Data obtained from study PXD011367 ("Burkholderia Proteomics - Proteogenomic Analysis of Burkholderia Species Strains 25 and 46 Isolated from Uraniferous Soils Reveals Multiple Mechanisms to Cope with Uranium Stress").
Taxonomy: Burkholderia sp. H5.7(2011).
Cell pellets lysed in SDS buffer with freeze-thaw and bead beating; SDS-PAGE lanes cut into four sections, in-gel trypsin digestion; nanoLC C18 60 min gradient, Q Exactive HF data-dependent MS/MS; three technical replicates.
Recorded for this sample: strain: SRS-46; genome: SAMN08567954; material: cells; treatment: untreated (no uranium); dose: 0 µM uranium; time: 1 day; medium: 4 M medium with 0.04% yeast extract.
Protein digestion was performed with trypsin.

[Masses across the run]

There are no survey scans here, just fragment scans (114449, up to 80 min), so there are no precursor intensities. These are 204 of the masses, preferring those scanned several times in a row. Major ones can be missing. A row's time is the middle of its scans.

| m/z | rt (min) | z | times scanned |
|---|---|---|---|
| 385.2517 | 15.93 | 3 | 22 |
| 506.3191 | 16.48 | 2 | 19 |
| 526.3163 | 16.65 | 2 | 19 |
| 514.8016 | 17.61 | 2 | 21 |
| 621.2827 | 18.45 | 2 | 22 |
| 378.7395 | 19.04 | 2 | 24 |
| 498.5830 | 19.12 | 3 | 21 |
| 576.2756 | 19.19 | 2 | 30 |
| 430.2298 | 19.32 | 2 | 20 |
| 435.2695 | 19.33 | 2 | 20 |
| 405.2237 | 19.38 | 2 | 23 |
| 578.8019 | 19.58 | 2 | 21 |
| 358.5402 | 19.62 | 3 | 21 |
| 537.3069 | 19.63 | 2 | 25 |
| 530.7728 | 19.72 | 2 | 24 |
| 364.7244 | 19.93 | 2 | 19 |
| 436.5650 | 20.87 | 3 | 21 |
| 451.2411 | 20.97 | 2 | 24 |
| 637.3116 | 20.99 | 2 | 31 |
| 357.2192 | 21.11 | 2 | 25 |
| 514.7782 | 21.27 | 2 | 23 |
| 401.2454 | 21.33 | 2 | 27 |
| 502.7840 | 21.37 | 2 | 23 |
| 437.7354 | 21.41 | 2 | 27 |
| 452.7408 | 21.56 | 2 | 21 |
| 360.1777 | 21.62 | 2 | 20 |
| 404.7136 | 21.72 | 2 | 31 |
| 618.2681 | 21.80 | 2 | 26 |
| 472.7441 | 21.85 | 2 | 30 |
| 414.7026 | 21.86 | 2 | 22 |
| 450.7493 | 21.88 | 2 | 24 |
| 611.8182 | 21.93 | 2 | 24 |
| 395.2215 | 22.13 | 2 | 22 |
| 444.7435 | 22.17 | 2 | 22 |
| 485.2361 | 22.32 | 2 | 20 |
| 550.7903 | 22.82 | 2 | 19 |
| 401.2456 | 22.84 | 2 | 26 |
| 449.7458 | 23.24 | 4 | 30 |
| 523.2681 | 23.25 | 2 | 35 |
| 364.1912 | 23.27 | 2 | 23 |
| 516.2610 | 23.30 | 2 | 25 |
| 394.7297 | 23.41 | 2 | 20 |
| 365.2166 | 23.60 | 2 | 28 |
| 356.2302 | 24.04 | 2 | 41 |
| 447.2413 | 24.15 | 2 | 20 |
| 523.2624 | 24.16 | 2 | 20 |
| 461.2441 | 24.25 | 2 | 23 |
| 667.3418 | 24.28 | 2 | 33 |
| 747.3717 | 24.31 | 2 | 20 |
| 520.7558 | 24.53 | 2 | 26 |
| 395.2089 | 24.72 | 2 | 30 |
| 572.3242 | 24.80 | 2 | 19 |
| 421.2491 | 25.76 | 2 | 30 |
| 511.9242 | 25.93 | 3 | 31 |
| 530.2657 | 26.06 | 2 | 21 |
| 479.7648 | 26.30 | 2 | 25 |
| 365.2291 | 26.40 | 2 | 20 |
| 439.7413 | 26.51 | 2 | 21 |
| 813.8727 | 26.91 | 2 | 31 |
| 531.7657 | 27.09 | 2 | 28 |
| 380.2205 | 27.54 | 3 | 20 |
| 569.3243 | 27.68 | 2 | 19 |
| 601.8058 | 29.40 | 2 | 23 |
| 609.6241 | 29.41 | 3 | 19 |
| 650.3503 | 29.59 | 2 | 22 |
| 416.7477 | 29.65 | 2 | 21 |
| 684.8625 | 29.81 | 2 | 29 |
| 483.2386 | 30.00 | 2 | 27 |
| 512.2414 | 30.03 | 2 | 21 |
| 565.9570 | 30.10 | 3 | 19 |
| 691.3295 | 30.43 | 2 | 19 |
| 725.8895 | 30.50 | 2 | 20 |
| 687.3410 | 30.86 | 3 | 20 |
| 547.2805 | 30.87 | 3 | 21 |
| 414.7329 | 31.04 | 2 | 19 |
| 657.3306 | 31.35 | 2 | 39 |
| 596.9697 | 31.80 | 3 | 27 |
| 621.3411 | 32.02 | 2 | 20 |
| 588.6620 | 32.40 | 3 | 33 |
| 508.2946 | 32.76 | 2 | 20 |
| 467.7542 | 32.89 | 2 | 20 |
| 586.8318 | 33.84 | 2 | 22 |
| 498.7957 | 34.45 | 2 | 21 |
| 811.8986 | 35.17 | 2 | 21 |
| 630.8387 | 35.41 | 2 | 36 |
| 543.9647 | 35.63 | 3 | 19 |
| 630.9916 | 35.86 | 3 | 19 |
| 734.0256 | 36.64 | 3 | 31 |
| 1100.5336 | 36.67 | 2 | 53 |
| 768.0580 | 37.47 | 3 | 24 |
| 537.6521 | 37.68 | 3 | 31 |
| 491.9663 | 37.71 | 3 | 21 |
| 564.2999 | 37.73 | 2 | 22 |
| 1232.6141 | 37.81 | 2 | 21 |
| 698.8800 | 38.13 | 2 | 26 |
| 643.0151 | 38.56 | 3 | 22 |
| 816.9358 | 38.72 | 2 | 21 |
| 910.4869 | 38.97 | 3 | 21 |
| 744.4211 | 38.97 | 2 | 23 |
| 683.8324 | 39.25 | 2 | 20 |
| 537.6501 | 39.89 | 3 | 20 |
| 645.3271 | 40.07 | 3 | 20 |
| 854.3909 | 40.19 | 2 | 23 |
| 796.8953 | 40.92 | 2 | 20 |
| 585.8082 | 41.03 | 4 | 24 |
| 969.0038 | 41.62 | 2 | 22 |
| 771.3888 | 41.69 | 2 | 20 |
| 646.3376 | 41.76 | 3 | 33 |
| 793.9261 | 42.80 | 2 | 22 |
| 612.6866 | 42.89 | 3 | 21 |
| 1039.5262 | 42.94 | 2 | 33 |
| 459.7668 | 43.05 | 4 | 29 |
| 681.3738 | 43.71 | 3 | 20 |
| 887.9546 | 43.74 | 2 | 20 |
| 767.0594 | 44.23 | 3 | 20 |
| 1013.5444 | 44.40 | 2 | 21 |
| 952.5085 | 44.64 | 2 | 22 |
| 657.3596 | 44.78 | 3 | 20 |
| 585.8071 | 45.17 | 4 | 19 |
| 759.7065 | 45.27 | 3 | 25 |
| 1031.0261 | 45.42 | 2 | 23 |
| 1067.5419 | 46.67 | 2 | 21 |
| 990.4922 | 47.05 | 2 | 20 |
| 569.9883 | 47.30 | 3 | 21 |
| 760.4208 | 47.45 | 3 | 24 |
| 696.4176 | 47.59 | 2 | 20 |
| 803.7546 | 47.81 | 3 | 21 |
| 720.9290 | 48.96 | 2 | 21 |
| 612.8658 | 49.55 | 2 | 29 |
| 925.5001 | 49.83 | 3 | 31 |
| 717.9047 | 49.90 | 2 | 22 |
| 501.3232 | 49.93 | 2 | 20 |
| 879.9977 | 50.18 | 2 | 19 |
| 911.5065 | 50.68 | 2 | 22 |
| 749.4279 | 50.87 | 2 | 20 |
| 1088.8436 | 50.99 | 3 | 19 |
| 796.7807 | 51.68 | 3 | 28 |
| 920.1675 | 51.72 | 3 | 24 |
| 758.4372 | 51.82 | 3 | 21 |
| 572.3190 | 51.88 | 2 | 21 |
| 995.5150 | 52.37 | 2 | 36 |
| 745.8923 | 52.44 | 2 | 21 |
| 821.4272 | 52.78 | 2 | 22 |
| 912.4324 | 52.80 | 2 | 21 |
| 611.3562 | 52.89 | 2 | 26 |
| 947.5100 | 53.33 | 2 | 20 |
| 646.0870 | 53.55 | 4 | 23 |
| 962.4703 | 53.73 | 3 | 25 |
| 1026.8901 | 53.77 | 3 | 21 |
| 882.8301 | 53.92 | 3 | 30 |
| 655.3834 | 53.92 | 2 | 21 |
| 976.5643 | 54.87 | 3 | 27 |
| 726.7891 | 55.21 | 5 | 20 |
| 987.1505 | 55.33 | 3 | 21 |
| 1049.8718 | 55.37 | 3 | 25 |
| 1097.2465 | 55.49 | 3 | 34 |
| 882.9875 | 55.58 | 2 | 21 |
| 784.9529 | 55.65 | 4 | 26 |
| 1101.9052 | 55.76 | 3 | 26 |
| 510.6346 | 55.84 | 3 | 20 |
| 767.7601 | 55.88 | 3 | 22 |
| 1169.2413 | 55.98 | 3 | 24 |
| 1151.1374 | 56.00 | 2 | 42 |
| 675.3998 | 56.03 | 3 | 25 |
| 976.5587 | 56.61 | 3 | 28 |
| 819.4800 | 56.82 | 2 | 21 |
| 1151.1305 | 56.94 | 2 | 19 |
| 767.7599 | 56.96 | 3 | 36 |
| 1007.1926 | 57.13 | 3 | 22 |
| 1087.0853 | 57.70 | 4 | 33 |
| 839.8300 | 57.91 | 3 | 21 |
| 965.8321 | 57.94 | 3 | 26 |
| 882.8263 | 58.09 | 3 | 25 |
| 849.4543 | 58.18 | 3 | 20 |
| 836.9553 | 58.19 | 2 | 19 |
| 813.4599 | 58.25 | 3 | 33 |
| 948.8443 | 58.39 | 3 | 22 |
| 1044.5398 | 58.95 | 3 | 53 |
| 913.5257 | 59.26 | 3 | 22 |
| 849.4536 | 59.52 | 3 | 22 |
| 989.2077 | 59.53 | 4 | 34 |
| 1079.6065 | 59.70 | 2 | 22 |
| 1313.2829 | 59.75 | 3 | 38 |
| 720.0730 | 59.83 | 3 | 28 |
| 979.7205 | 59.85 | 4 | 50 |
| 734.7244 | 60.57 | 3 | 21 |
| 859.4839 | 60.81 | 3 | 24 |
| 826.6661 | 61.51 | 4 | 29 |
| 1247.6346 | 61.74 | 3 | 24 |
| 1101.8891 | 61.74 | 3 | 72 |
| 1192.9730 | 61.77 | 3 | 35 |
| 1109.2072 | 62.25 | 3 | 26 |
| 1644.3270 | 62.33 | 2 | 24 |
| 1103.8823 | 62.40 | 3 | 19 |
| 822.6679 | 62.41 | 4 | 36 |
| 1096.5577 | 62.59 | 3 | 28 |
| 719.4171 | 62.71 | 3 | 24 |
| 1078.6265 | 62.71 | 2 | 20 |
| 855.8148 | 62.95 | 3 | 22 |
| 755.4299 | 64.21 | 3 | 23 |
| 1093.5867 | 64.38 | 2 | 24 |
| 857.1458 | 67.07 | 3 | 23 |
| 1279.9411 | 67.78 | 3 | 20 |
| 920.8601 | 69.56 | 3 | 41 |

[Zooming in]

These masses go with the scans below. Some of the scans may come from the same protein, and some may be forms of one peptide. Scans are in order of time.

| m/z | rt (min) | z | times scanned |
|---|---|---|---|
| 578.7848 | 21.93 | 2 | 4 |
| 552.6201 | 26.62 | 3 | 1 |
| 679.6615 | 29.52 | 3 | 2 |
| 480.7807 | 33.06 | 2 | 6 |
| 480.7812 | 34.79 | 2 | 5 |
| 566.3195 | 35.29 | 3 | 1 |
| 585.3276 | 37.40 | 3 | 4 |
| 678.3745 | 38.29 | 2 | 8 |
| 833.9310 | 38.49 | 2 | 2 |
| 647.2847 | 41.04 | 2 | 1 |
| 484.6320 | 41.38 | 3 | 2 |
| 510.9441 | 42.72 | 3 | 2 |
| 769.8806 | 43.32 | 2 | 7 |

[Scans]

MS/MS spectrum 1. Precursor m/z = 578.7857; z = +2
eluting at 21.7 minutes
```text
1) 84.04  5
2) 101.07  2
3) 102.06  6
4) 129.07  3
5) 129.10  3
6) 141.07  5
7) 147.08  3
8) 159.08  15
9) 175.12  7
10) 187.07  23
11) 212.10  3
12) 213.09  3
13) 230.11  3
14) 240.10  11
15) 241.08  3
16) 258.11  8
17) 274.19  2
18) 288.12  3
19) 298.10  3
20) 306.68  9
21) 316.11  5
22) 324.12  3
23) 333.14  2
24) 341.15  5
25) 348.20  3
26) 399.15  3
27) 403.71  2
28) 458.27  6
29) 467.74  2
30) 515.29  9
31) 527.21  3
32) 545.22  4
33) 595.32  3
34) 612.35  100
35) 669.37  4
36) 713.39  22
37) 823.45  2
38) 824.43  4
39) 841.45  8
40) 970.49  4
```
Annotation: 84.04 immonium E-H2O, 101.07 immonium Q, 102.06 immonium E, 159.08 a2, 175.12 y1, 187.07 b2, 212.10 internal QT-H2O, 230.11 internal QT, 240.10 internal EQ-H2O, 258.11 internal EQ, 274.19 y2, 288.12 a3, 298.10 b3-H2O, 306.68 y6++, 316.11 b3, 348.20 y7-H2O++, 458.27 y4, 515.29 y5, 527.21 b5-H2O, 545.22 b5, 595.32 y6-NH3, 612.35 y6, 713.39 y7, 823.45 y8-H2O, 824.43 y8-NH3, 841.45 y8, 970.49 y9
Assignment: GEEQTPGPSVR, probability 0.99

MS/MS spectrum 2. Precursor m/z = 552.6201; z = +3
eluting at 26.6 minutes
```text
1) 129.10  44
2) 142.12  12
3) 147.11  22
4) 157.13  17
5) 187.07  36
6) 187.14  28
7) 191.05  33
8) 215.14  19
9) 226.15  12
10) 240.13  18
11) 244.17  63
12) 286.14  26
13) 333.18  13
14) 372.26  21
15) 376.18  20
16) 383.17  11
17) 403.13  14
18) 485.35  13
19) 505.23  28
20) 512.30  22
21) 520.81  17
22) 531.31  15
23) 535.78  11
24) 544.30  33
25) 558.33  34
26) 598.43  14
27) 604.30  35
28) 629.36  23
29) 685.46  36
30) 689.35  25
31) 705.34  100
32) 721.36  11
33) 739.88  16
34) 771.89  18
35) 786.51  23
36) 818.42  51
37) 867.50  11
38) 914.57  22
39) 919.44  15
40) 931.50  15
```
Annotation: 129.10 y1-H2O, 147.11 y1, 187.14 a2, 215.14 b2, 333.18 y3, 689.35 y6-NH3, 721.36 y14++, 739.88 y15-CH4SO++, 771.89 y15++, 867.50 y9-CH4SO, 931.50 y9
Assignment: ITSGHTQGPALM[Oxidation]IGEK, probability 0.90

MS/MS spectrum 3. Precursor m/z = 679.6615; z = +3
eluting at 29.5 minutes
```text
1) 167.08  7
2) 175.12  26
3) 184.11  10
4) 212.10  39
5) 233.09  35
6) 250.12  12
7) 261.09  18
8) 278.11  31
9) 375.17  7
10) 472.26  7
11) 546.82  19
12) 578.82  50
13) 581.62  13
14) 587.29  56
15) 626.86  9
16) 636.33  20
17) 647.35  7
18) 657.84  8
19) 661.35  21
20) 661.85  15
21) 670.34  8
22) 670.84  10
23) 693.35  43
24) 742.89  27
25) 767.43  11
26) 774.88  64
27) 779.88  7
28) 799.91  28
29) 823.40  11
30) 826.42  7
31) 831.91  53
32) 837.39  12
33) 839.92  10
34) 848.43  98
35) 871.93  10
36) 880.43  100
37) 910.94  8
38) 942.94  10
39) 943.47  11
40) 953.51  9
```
Annotation: 175.12 y1, 184.11 internal NP-CO, 212.10 internal NP, 250.12 a2, 261.09 b2-NH3, 278.11 b2, 375.17 b3, 546.82 y11-CH4SO++, 578.82 y11++, 587.29 y16+++, 636.33 y12++, 661.35 y13-CH4SO++, 693.35 y13++, 742.89 y14-CH4SO++, 774.88 y14++, 799.91 y15-CH4SO++, 823.40 y15-NH3++, 831.91 y15++, 848.43 y16-CH4SO++, 871.93 y16-NH3++, 880.43 y16++
Assignment: YNPNYNDGRPM[Oxidation]AGVSPLR, probability 0.90

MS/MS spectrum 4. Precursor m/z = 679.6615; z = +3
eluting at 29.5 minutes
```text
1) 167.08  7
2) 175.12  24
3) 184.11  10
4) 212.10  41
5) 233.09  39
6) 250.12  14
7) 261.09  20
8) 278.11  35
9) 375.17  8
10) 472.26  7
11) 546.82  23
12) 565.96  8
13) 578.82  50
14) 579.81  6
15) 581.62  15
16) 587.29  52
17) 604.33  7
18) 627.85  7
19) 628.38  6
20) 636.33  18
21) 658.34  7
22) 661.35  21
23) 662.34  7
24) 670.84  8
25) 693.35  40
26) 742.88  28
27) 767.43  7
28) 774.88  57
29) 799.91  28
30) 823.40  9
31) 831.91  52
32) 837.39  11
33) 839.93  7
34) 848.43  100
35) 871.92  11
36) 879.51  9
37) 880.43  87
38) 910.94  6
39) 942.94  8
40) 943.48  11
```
Same precursor as scan 3 and at about the same time. Recurring here: that scan's y1, y11++, y12++, y13++, y14++, y15++, y16++ and y16+++.
Annotation: 175.12 y1, 184.11 internal NP-CO, 212.10 internal NP, 250.12 a2, 261.09 b2-NH3, 278.11 b2, 375.17 b3, 546.82 y11-CH4SO++, 578.82 y11++, 587.29 y16+++, 604.33 y12-CH4SO++, 628.38 y6, 636.33 y12++, 661.35 y13-CH4SO++, 693.35 y13++, 742.88 y14-CH4SO++, 774.88 y14++, 799.91 y15-CH4SO++, 823.40 y15-NH3++, 831.91 y15++, 848.43 y16-CH4SO++, 871.92 y16-NH3++, 879.51 y9-CH4SO, 880.43 y16++
Assignment: YNPNYNDGRPM[Oxidation]AGVSPLR, probability 0.99

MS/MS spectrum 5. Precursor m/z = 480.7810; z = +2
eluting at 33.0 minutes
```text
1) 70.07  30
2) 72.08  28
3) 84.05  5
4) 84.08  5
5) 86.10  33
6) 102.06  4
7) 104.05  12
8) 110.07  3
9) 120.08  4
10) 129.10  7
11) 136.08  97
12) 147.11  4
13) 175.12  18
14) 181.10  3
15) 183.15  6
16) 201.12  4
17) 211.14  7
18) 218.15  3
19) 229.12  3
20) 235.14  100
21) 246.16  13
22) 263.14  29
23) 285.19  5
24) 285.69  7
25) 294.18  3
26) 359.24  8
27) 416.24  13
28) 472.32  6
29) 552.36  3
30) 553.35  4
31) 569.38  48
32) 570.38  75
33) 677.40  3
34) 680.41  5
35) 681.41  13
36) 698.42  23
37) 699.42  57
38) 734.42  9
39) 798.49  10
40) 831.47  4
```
Annotation: 70.07 immonium P, 72.08 immonium V, 84.05 immonium E-H2O, 86.10 immonium L/I, 102.06 immonium E, 136.08 immonium Y, 175.12 y1, 183.15 internal PL-CO, 201.12 internal VE-CO, 211.14 internal PL, 229.12 internal VE, 235.14 a2, 246.16 y2, 263.14 b2, 285.19 y5++, 359.24 y3, 472.32 y4, 569.38 y5, 680.41 y6-H2O, 698.42 y6
Assignment: YVEPLLAR, probability 0.99

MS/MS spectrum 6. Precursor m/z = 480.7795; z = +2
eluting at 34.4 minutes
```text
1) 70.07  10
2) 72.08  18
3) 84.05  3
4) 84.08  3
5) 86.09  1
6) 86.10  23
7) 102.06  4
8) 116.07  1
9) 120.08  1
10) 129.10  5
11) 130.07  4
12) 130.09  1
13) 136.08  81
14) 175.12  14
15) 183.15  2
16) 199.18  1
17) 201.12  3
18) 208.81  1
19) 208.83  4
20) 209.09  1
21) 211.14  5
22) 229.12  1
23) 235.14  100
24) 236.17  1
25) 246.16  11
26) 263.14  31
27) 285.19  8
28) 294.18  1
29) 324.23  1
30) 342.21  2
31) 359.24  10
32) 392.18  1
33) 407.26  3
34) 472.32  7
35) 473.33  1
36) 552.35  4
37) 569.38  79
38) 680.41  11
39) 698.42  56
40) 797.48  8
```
Same precursor as scan 5. Shared peaks include that scan's b2, y1, y2, y3, y4, y5, y5++ and y6.
Annotation: 70.07 immonium P, 72.08 immonium V, 84.05 immonium E-H2O, 86.10 immonium L/I, 102.06 immonium E, 136.08 immonium Y, 175.12 y1, 183.15 internal PL-CO, 211.14 internal PL, 235.14 a2, 246.16 y2, 263.14 b2, 285.19 y5++, 324.23 internal PLL, 342.21 y3-NH3, 359.24 y3, 392.18 b3, 472.32 y4, 552.35 y5-NH3, 569.38 y5, 680.41 y6-H2O, 698.42 y6, 797.48 y7
Assignment: YVEPLLAR, probability 0.99

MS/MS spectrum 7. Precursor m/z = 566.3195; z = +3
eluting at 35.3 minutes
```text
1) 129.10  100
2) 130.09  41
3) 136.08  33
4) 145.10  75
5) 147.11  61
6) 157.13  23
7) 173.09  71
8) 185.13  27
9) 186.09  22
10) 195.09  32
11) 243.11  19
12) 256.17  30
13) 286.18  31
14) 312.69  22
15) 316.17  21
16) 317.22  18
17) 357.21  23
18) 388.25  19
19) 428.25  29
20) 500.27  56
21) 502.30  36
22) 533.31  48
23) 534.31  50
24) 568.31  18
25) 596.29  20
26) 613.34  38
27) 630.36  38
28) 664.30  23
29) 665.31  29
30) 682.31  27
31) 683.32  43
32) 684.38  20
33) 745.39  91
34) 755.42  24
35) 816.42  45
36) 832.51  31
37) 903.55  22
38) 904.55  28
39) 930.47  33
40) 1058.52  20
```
Annotation: 129.10 y1-H2O, 130.09 y1-NH3, 147.11 y1, 195.09 b2, 533.31 y5, 664.30 b7-H2O, 682.31 b7
Assignment: HGVTAESLAGLKPAFAK, probability 0.90

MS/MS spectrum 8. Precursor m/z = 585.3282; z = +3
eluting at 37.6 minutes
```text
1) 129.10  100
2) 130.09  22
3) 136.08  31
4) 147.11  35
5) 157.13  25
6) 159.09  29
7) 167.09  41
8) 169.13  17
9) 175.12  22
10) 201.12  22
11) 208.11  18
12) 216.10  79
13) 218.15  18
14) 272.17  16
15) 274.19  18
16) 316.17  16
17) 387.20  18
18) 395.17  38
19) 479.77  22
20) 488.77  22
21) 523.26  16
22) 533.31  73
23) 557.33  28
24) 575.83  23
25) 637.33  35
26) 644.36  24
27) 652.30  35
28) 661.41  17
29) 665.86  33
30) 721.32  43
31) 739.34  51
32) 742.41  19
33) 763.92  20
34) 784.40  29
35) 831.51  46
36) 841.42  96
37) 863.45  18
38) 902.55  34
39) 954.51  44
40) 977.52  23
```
Annotation: 129.10 y1-H2O, 130.09 y1-NH3, 147.11 y1, 167.09 a1, 201.12 y2-NH3, 218.15 y2, 316.17 internal PAF, 387.20 internal PAFA, 523.26 b5, 533.31 y5, 652.30 b6, 661.41 y6, 721.32 b7-H2O, 739.34 b7, 831.51 y8, 902.55 y9
Assignment: [Carbamidomethyl]-HGVTAESLAGLKPAFAK, probability 0.45; alternatively H[Carbamidomethyl]GVTAESLAGLKPAFAK, probability 0.25; alternatively other, probability 0.30
Too few site-determining ions to place the modification firmly.

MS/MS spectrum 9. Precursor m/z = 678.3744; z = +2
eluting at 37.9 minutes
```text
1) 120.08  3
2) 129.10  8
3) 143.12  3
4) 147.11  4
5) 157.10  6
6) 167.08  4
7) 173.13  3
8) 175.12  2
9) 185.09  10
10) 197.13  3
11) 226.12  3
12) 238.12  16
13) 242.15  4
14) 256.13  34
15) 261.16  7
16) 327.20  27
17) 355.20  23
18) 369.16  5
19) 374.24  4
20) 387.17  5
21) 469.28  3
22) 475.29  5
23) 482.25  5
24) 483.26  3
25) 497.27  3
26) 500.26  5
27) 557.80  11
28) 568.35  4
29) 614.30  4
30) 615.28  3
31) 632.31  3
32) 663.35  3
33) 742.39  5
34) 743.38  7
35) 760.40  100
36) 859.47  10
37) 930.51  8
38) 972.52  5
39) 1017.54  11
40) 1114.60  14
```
Annotation: 129.10 y1-H2O, 147.11 y1, 157.10 internal PS-CO, 167.08 internal PS-H2O, 185.09 internal PS, 197.13 internal VP, 238.12 internal PSA-H2O, 242.15 b3, 256.13 internal PSA, 261.16 y2, 355.20 internal GLPS, 374.24 y3, 387.17 internal PGMT, 469.28 a6, 475.29 y4, 497.27 b6, 500.26 internal PGMTI, 557.80 y11++, 614.30 internal PGMTIN, 663.35 y6, 742.39 y7-H2O, 743.38 y7-NH3, 760.40 y7, 859.47 y8, 930.51 y9, 1017.54 y10, 1114.60 y11
Assignment: AGLPSAVPGMTINK, probability 0.99

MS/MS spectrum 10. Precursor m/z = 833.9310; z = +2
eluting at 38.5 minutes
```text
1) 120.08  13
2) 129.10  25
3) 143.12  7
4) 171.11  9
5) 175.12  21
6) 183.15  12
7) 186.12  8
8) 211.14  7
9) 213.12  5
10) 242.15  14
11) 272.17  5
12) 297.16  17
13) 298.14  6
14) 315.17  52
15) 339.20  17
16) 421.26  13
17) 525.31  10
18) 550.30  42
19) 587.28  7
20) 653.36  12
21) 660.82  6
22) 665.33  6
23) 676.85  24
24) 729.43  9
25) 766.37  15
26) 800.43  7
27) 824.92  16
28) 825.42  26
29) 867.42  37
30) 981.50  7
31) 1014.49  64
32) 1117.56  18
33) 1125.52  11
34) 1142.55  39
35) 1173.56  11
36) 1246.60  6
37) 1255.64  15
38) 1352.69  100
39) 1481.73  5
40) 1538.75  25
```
Annotation: 120.08 immonium F, 175.12 y1, 183.15 internal PL-CO, 186.12 b2, 211.14 internal PL, 242.15 internal LQ, 297.16 b3-H2O, 298.14 b3-NH3, 315.17 b3, 339.20 internal PLQ, 421.26 y3, 525.31 b5, 550.30 y4, 653.36 b6, 665.33 y5, 676.85 y11++, 766.37 y6, 800.43 b7, 824.92 precursor-H2O++, 825.42 precursor-NH3++, 867.42 y7, 1014.49 y8, 1117.56 b10, 1125.52 y9-NH3, 1142.55 y9, 1246.60 b11, 1255.64 y10, 1352.69 y11, 1481.73 y12, 1538.75 y13
Assignment: KGEPLQFTTDEFVR, probability 0.99

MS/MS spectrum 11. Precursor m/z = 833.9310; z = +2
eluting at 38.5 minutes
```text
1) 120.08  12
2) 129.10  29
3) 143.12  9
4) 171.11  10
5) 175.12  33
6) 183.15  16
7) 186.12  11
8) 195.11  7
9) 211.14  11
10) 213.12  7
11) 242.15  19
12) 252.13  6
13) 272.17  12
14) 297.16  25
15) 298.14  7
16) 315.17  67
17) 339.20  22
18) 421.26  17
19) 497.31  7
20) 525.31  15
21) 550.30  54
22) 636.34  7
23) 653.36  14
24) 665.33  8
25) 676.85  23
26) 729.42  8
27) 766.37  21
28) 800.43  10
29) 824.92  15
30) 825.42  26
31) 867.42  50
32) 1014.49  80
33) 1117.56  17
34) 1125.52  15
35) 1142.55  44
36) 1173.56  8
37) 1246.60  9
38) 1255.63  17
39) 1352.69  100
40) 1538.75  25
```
Same precursor as scan 10 and at about the same time. Shared peaks include that scan's y6, y7, y8, y9, y10, y11, y11++ and y13.
Annotation: 120.08 immonium F, 175.12 y1, 183.15 internal PL-CO, 186.12 b2, 211.14 internal PL, 242.15 internal LQ, 297.16 b3-H2O, 315.17 b3, 339.20 internal PLQ, 421.26 y3, 497.31 a5, 525.31 b5, 550.30 y4, 636.34 b6-NH3, 653.36 b6, 665.33 y5, 676.85 y11++, 766.37 y6, 800.43 b7, 824.92 precursor-H2O++, 825.42 precursor-NH3++, 867.42 y7, 1014.49 y8, 1117.56 b10, 1125.52 y9-NH3, 1142.55 y9, 1246.60 b11, 1255.63 y10, 1352.69 y11, 1538.75 y13
Assignment: KGEPLQFTTDEFVR, probability 0.99

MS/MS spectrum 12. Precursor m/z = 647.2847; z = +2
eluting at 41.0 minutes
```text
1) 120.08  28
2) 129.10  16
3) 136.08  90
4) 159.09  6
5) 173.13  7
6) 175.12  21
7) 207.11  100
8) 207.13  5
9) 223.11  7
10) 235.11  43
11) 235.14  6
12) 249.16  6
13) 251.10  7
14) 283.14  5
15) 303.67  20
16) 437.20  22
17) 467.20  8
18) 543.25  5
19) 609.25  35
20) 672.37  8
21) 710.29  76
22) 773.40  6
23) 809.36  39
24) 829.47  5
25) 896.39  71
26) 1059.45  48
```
Annotation: 120.08 immonium F, 136.08 immonium Y, 175.12 y1, 207.11 a2, 223.11 internal YS-CO, 235.11 b2, 251.10 internal YS, 437.20 y3, 467.20 b4-H2O, 609.25 y5, 710.29 y6, 809.36 y7, 896.39 y8, 1059.45 y9
Assignment: SFYSVTGDMMR, probability 0.99

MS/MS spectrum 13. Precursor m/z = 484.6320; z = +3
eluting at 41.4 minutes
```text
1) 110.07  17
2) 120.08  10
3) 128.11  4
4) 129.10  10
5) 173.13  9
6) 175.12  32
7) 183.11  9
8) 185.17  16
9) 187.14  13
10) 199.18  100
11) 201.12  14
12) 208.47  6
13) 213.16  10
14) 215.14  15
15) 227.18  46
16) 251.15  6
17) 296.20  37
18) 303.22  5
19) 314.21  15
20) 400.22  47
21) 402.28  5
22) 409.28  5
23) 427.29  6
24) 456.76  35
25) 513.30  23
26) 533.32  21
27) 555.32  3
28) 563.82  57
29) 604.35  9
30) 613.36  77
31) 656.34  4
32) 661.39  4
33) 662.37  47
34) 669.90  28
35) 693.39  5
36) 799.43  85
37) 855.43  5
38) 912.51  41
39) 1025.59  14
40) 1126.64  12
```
Annotation: 110.07 immonium H, 173.13 internal VT-CO, 175.12 y1, 183.11 internal VT-H2O, 185.17 internal LV-CO, 187.14 internal TL-CO, 199.18 a2, 201.12 internal VT, 213.16 internal LV, 215.14 internal TL, 227.18 b2, 251.15 internal LH, 296.20 internal LVT-H2O, 303.22 y2, 314.21 internal LVT, 400.22 y6++, 402.28 y3, 409.28 b4-H2O, 427.29 b4, 456.76 y7++, 513.30 y8++, 533.32 y4, 563.82 y9++, 604.35 y10-H2O++, 613.36 y10++, 661.39 y11-NH3++, 662.37 y5, 669.90 y11++, 799.43 y6, 912.51 y7, 1025.59 y8, 1126.64 y9
Assignment: ILVTLLHEMVKR, probability 0.99

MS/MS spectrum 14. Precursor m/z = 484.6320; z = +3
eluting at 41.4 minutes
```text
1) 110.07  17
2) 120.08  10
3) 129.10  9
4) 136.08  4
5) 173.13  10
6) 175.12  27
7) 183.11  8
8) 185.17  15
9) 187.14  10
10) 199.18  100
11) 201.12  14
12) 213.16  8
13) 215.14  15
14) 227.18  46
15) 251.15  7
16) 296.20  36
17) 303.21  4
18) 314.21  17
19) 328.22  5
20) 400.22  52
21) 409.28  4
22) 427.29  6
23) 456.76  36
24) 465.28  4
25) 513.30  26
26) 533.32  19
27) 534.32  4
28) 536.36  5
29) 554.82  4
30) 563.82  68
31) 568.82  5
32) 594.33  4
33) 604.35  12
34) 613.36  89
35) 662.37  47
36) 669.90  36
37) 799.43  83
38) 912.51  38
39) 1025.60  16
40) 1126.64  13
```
Same precursor as scan 13 and at about the same time. The peaks in common include scan 13's y7, y7++, y8, y8++, y9, y9++, y10++ and y11++.
Annotation: 110.07 immonium H, 173.13 internal VT-CO, 175.12 y1, 183.11 internal VT-H2O, 185.17 internal LV-CO, 187.14 internal TL-CO, 199.18 a2, 201.12 internal VT, 213.16 internal LV, 215.14 internal TL, 227.18 b2, 251.15 internal LH, 296.20 internal LVT-H2O, 303.21 y2, 314.21 internal LVT, 328.22 internal TLL, 400.22 y6++, 409.28 b4-H2O, 427.29 b4, 456.76 y7++, 465.28 internal TLLH, 513.30 y8++, 533.32 y4, 554.82 y9-H2O++, 563.82 y9++, 604.35 y10-H2O++, 613.36 y10++, 662.37 y5, 669.90 y11++, 799.43 y6, 912.51 y7, 1025.60 y8, 1126.64 y9
Assignment: ILVTLLHEMVKR, probability 0.99

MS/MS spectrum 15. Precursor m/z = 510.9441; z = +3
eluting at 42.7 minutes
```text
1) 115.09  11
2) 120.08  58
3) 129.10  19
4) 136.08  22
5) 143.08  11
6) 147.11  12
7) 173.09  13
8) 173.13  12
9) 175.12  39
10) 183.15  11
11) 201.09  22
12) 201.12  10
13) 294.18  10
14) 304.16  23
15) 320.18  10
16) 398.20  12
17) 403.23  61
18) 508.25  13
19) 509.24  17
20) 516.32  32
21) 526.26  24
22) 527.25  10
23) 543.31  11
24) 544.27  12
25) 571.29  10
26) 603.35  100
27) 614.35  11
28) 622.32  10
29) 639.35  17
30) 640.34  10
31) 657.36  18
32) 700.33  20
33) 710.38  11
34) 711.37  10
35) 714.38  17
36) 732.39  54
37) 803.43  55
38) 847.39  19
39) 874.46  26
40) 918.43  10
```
Annotation: 115.09 internal AA-CO, 143.08 internal AA, 173.09 internal AE-CO, 173.13 internal SL-CO, 175.12 y1, 201.09 internal AE, 201.12 internal SL, 304.16 y2, 403.23 y3, 516.32 y4, 526.26 b5-H2O, 544.27 b5, 603.35 y5, 639.35 b6-H2O, 657.36 b6, 710.38 b7-H2O, 711.37 b7-NH3, 714.38 y6-H2O, 732.39 y6, 803.43 y7, 874.46 y8
Assignment: QSNLTLAAESLVER, probability 0.99
Apparently also in the isolation window: TKAEIAAFENYFK, 3+, precursor 511.27. Ions: 147.11 y1, 294.18 y2, 543.31 b5, 571.29 y4, 614.35 b6, 700.33 y5, 847.39 y6, 918.43 y7

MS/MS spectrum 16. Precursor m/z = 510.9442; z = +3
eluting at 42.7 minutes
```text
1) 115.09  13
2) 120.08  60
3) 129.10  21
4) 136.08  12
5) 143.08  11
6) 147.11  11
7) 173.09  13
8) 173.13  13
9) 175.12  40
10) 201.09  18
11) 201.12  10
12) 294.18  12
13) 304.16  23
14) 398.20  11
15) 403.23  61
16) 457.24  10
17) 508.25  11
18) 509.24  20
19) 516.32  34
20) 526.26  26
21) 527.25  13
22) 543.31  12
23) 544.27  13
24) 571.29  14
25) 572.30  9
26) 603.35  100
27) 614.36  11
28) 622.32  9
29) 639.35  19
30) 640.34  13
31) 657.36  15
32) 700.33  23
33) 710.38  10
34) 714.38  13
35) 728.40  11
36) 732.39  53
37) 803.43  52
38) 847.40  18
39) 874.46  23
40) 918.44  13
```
The same precursor as scan 15 and at about the same time. The peaks in common include scan 15's y1, y2, y3, y4, y5, y6, y7 and y8.
Annotation: 115.09 internal AA-CO, 143.08 internal AA, 173.09 internal AE-CO, 173.13 internal SL-CO, 175.12 y1, 201.09 internal AE, 201.12 internal SL, 304.16 y2, 403.23 y3, 516.32 y4, 526.26 b5-H2O, 544.27 b5, 603.35 y5, 639.35 b6-H2O, 657.36 b6, 710.38 b7-H2O, 714.38 y6-H2O, 728.40 b7, 732.39 y6, 803.43 y7, 874.46 y8
Assignment: QSNLTLAAESLVER, probability 0.99
Apparently also in the isolation window: TKAEIAAFENYFK, 3+, precursor 511.27. Ions: 147.11 y1, 294.18 y2, 457.24 y3, 543.31 b5, 571.29 y4, 700.33 y5, 847.40 y6, 918.44 y7

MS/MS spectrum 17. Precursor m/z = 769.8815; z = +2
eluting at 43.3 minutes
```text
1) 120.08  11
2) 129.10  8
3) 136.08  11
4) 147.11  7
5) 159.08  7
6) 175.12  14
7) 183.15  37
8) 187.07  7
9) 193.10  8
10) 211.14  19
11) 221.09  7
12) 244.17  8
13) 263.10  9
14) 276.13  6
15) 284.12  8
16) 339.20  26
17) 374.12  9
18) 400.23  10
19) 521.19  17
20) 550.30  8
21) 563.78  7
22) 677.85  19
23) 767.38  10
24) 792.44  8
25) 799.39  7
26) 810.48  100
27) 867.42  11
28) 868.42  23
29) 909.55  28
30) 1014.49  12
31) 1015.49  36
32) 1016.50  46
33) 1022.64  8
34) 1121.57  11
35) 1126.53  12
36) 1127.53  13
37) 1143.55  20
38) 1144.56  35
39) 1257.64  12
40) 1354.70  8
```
Compared with scan 10, this peptide measures about 128.10 Da lighter. Shared peaks include that scan's y1, y4, y7 and y8. Moved by the same mass: that scan's b3 to 187.07 (b2 here).
Annotation: 120.08 immonium F, 159.08 a2, 175.12 y1, 187.07 b2, 284.12 b3, 550.30 y4, 867.42 y7, 1014.49 y8
Assignment: GEPLQFTTDEFVR, probability 0.90

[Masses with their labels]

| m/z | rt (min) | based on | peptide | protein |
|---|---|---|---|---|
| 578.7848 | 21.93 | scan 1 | GEEQTPGPSVR | Choline dehydrogenase (A0A1B4LKN5) |
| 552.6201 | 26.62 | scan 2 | ITSGHTQGPALM[Oxidation]IGEK | Choline dehydrogenase (A0A1B4LKN5) |
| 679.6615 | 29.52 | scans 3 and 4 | YNPNYNDGRPM[Oxidation]AGVSPLR | Choline dehydrogenase (A0A1B4LKN5) |
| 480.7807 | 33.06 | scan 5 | YVEPLLAR | Choline dehydrogenase (A0A1B4LKN5) |
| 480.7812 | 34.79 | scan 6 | YVEPLLAR | Choline dehydrogenase (A0A1B4LKN5) |
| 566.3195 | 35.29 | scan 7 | HGVTAESLAGLKPAFAK | a variant or close relative of Acetyl-CoA C-acetyltransferase (A0AAQ0JLY2) |
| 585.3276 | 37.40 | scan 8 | [Carbamidomethyl]-HGVTAESLAGLKPAFAK (only a guess) | a variant or close relative of Acetyl-CoA C-acetyltransferase (A0AAQ0JLY2), if the peptide is right |
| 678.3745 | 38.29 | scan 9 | AGLPSAVPGMTINK | a variant or close relative of Acetyl-CoA C-acetyltransferase (A0AAQ0JLY2) |
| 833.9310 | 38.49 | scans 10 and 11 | KGEPLQFTTDEFVR | a variant or close relative of Acetyl-CoA C-acetyltransferase (A0AAQ0JLY2) |
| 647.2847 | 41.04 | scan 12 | SFYSVTGDMMR | Choline dehydrogenase (A0A1B4LKN5) |
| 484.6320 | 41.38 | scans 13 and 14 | ILVTLLHEMVKR | a variant or close relative of Acetyl-CoA C-acetyltransferase (A0AAQ0JLY2) |
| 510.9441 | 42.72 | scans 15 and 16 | QSNLTLAAESLVER | Choline dehydrogenase (A0A1B4LKN5) |
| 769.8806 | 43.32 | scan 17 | GEPLQFTTDEFVR | a variant or close relative of Acetyl-CoA C-acetyltransferase (A0AAQ0JLY2) |

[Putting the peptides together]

- Scans 1, 2, 3, 4, 5, 6, 12, 15 and 16: 6 peptides of Choline dehydrogenase (WJ35_21685, A0A1B4LKN5, Burkholderia ubonensis). These scans cover residues 158-175, 191-212, 343-353, 408-418 and 474-489 of its 498 residues.
- Scans 7, 9, 10, 11, 13, 14 and 17: 5 peptides of Acetyl-CoA C-acetyltransferase (DPR02_04500, A0AAQ0JLY2, Burkholderia cepacia) or of its close relatives. Scan 8 may belong here too.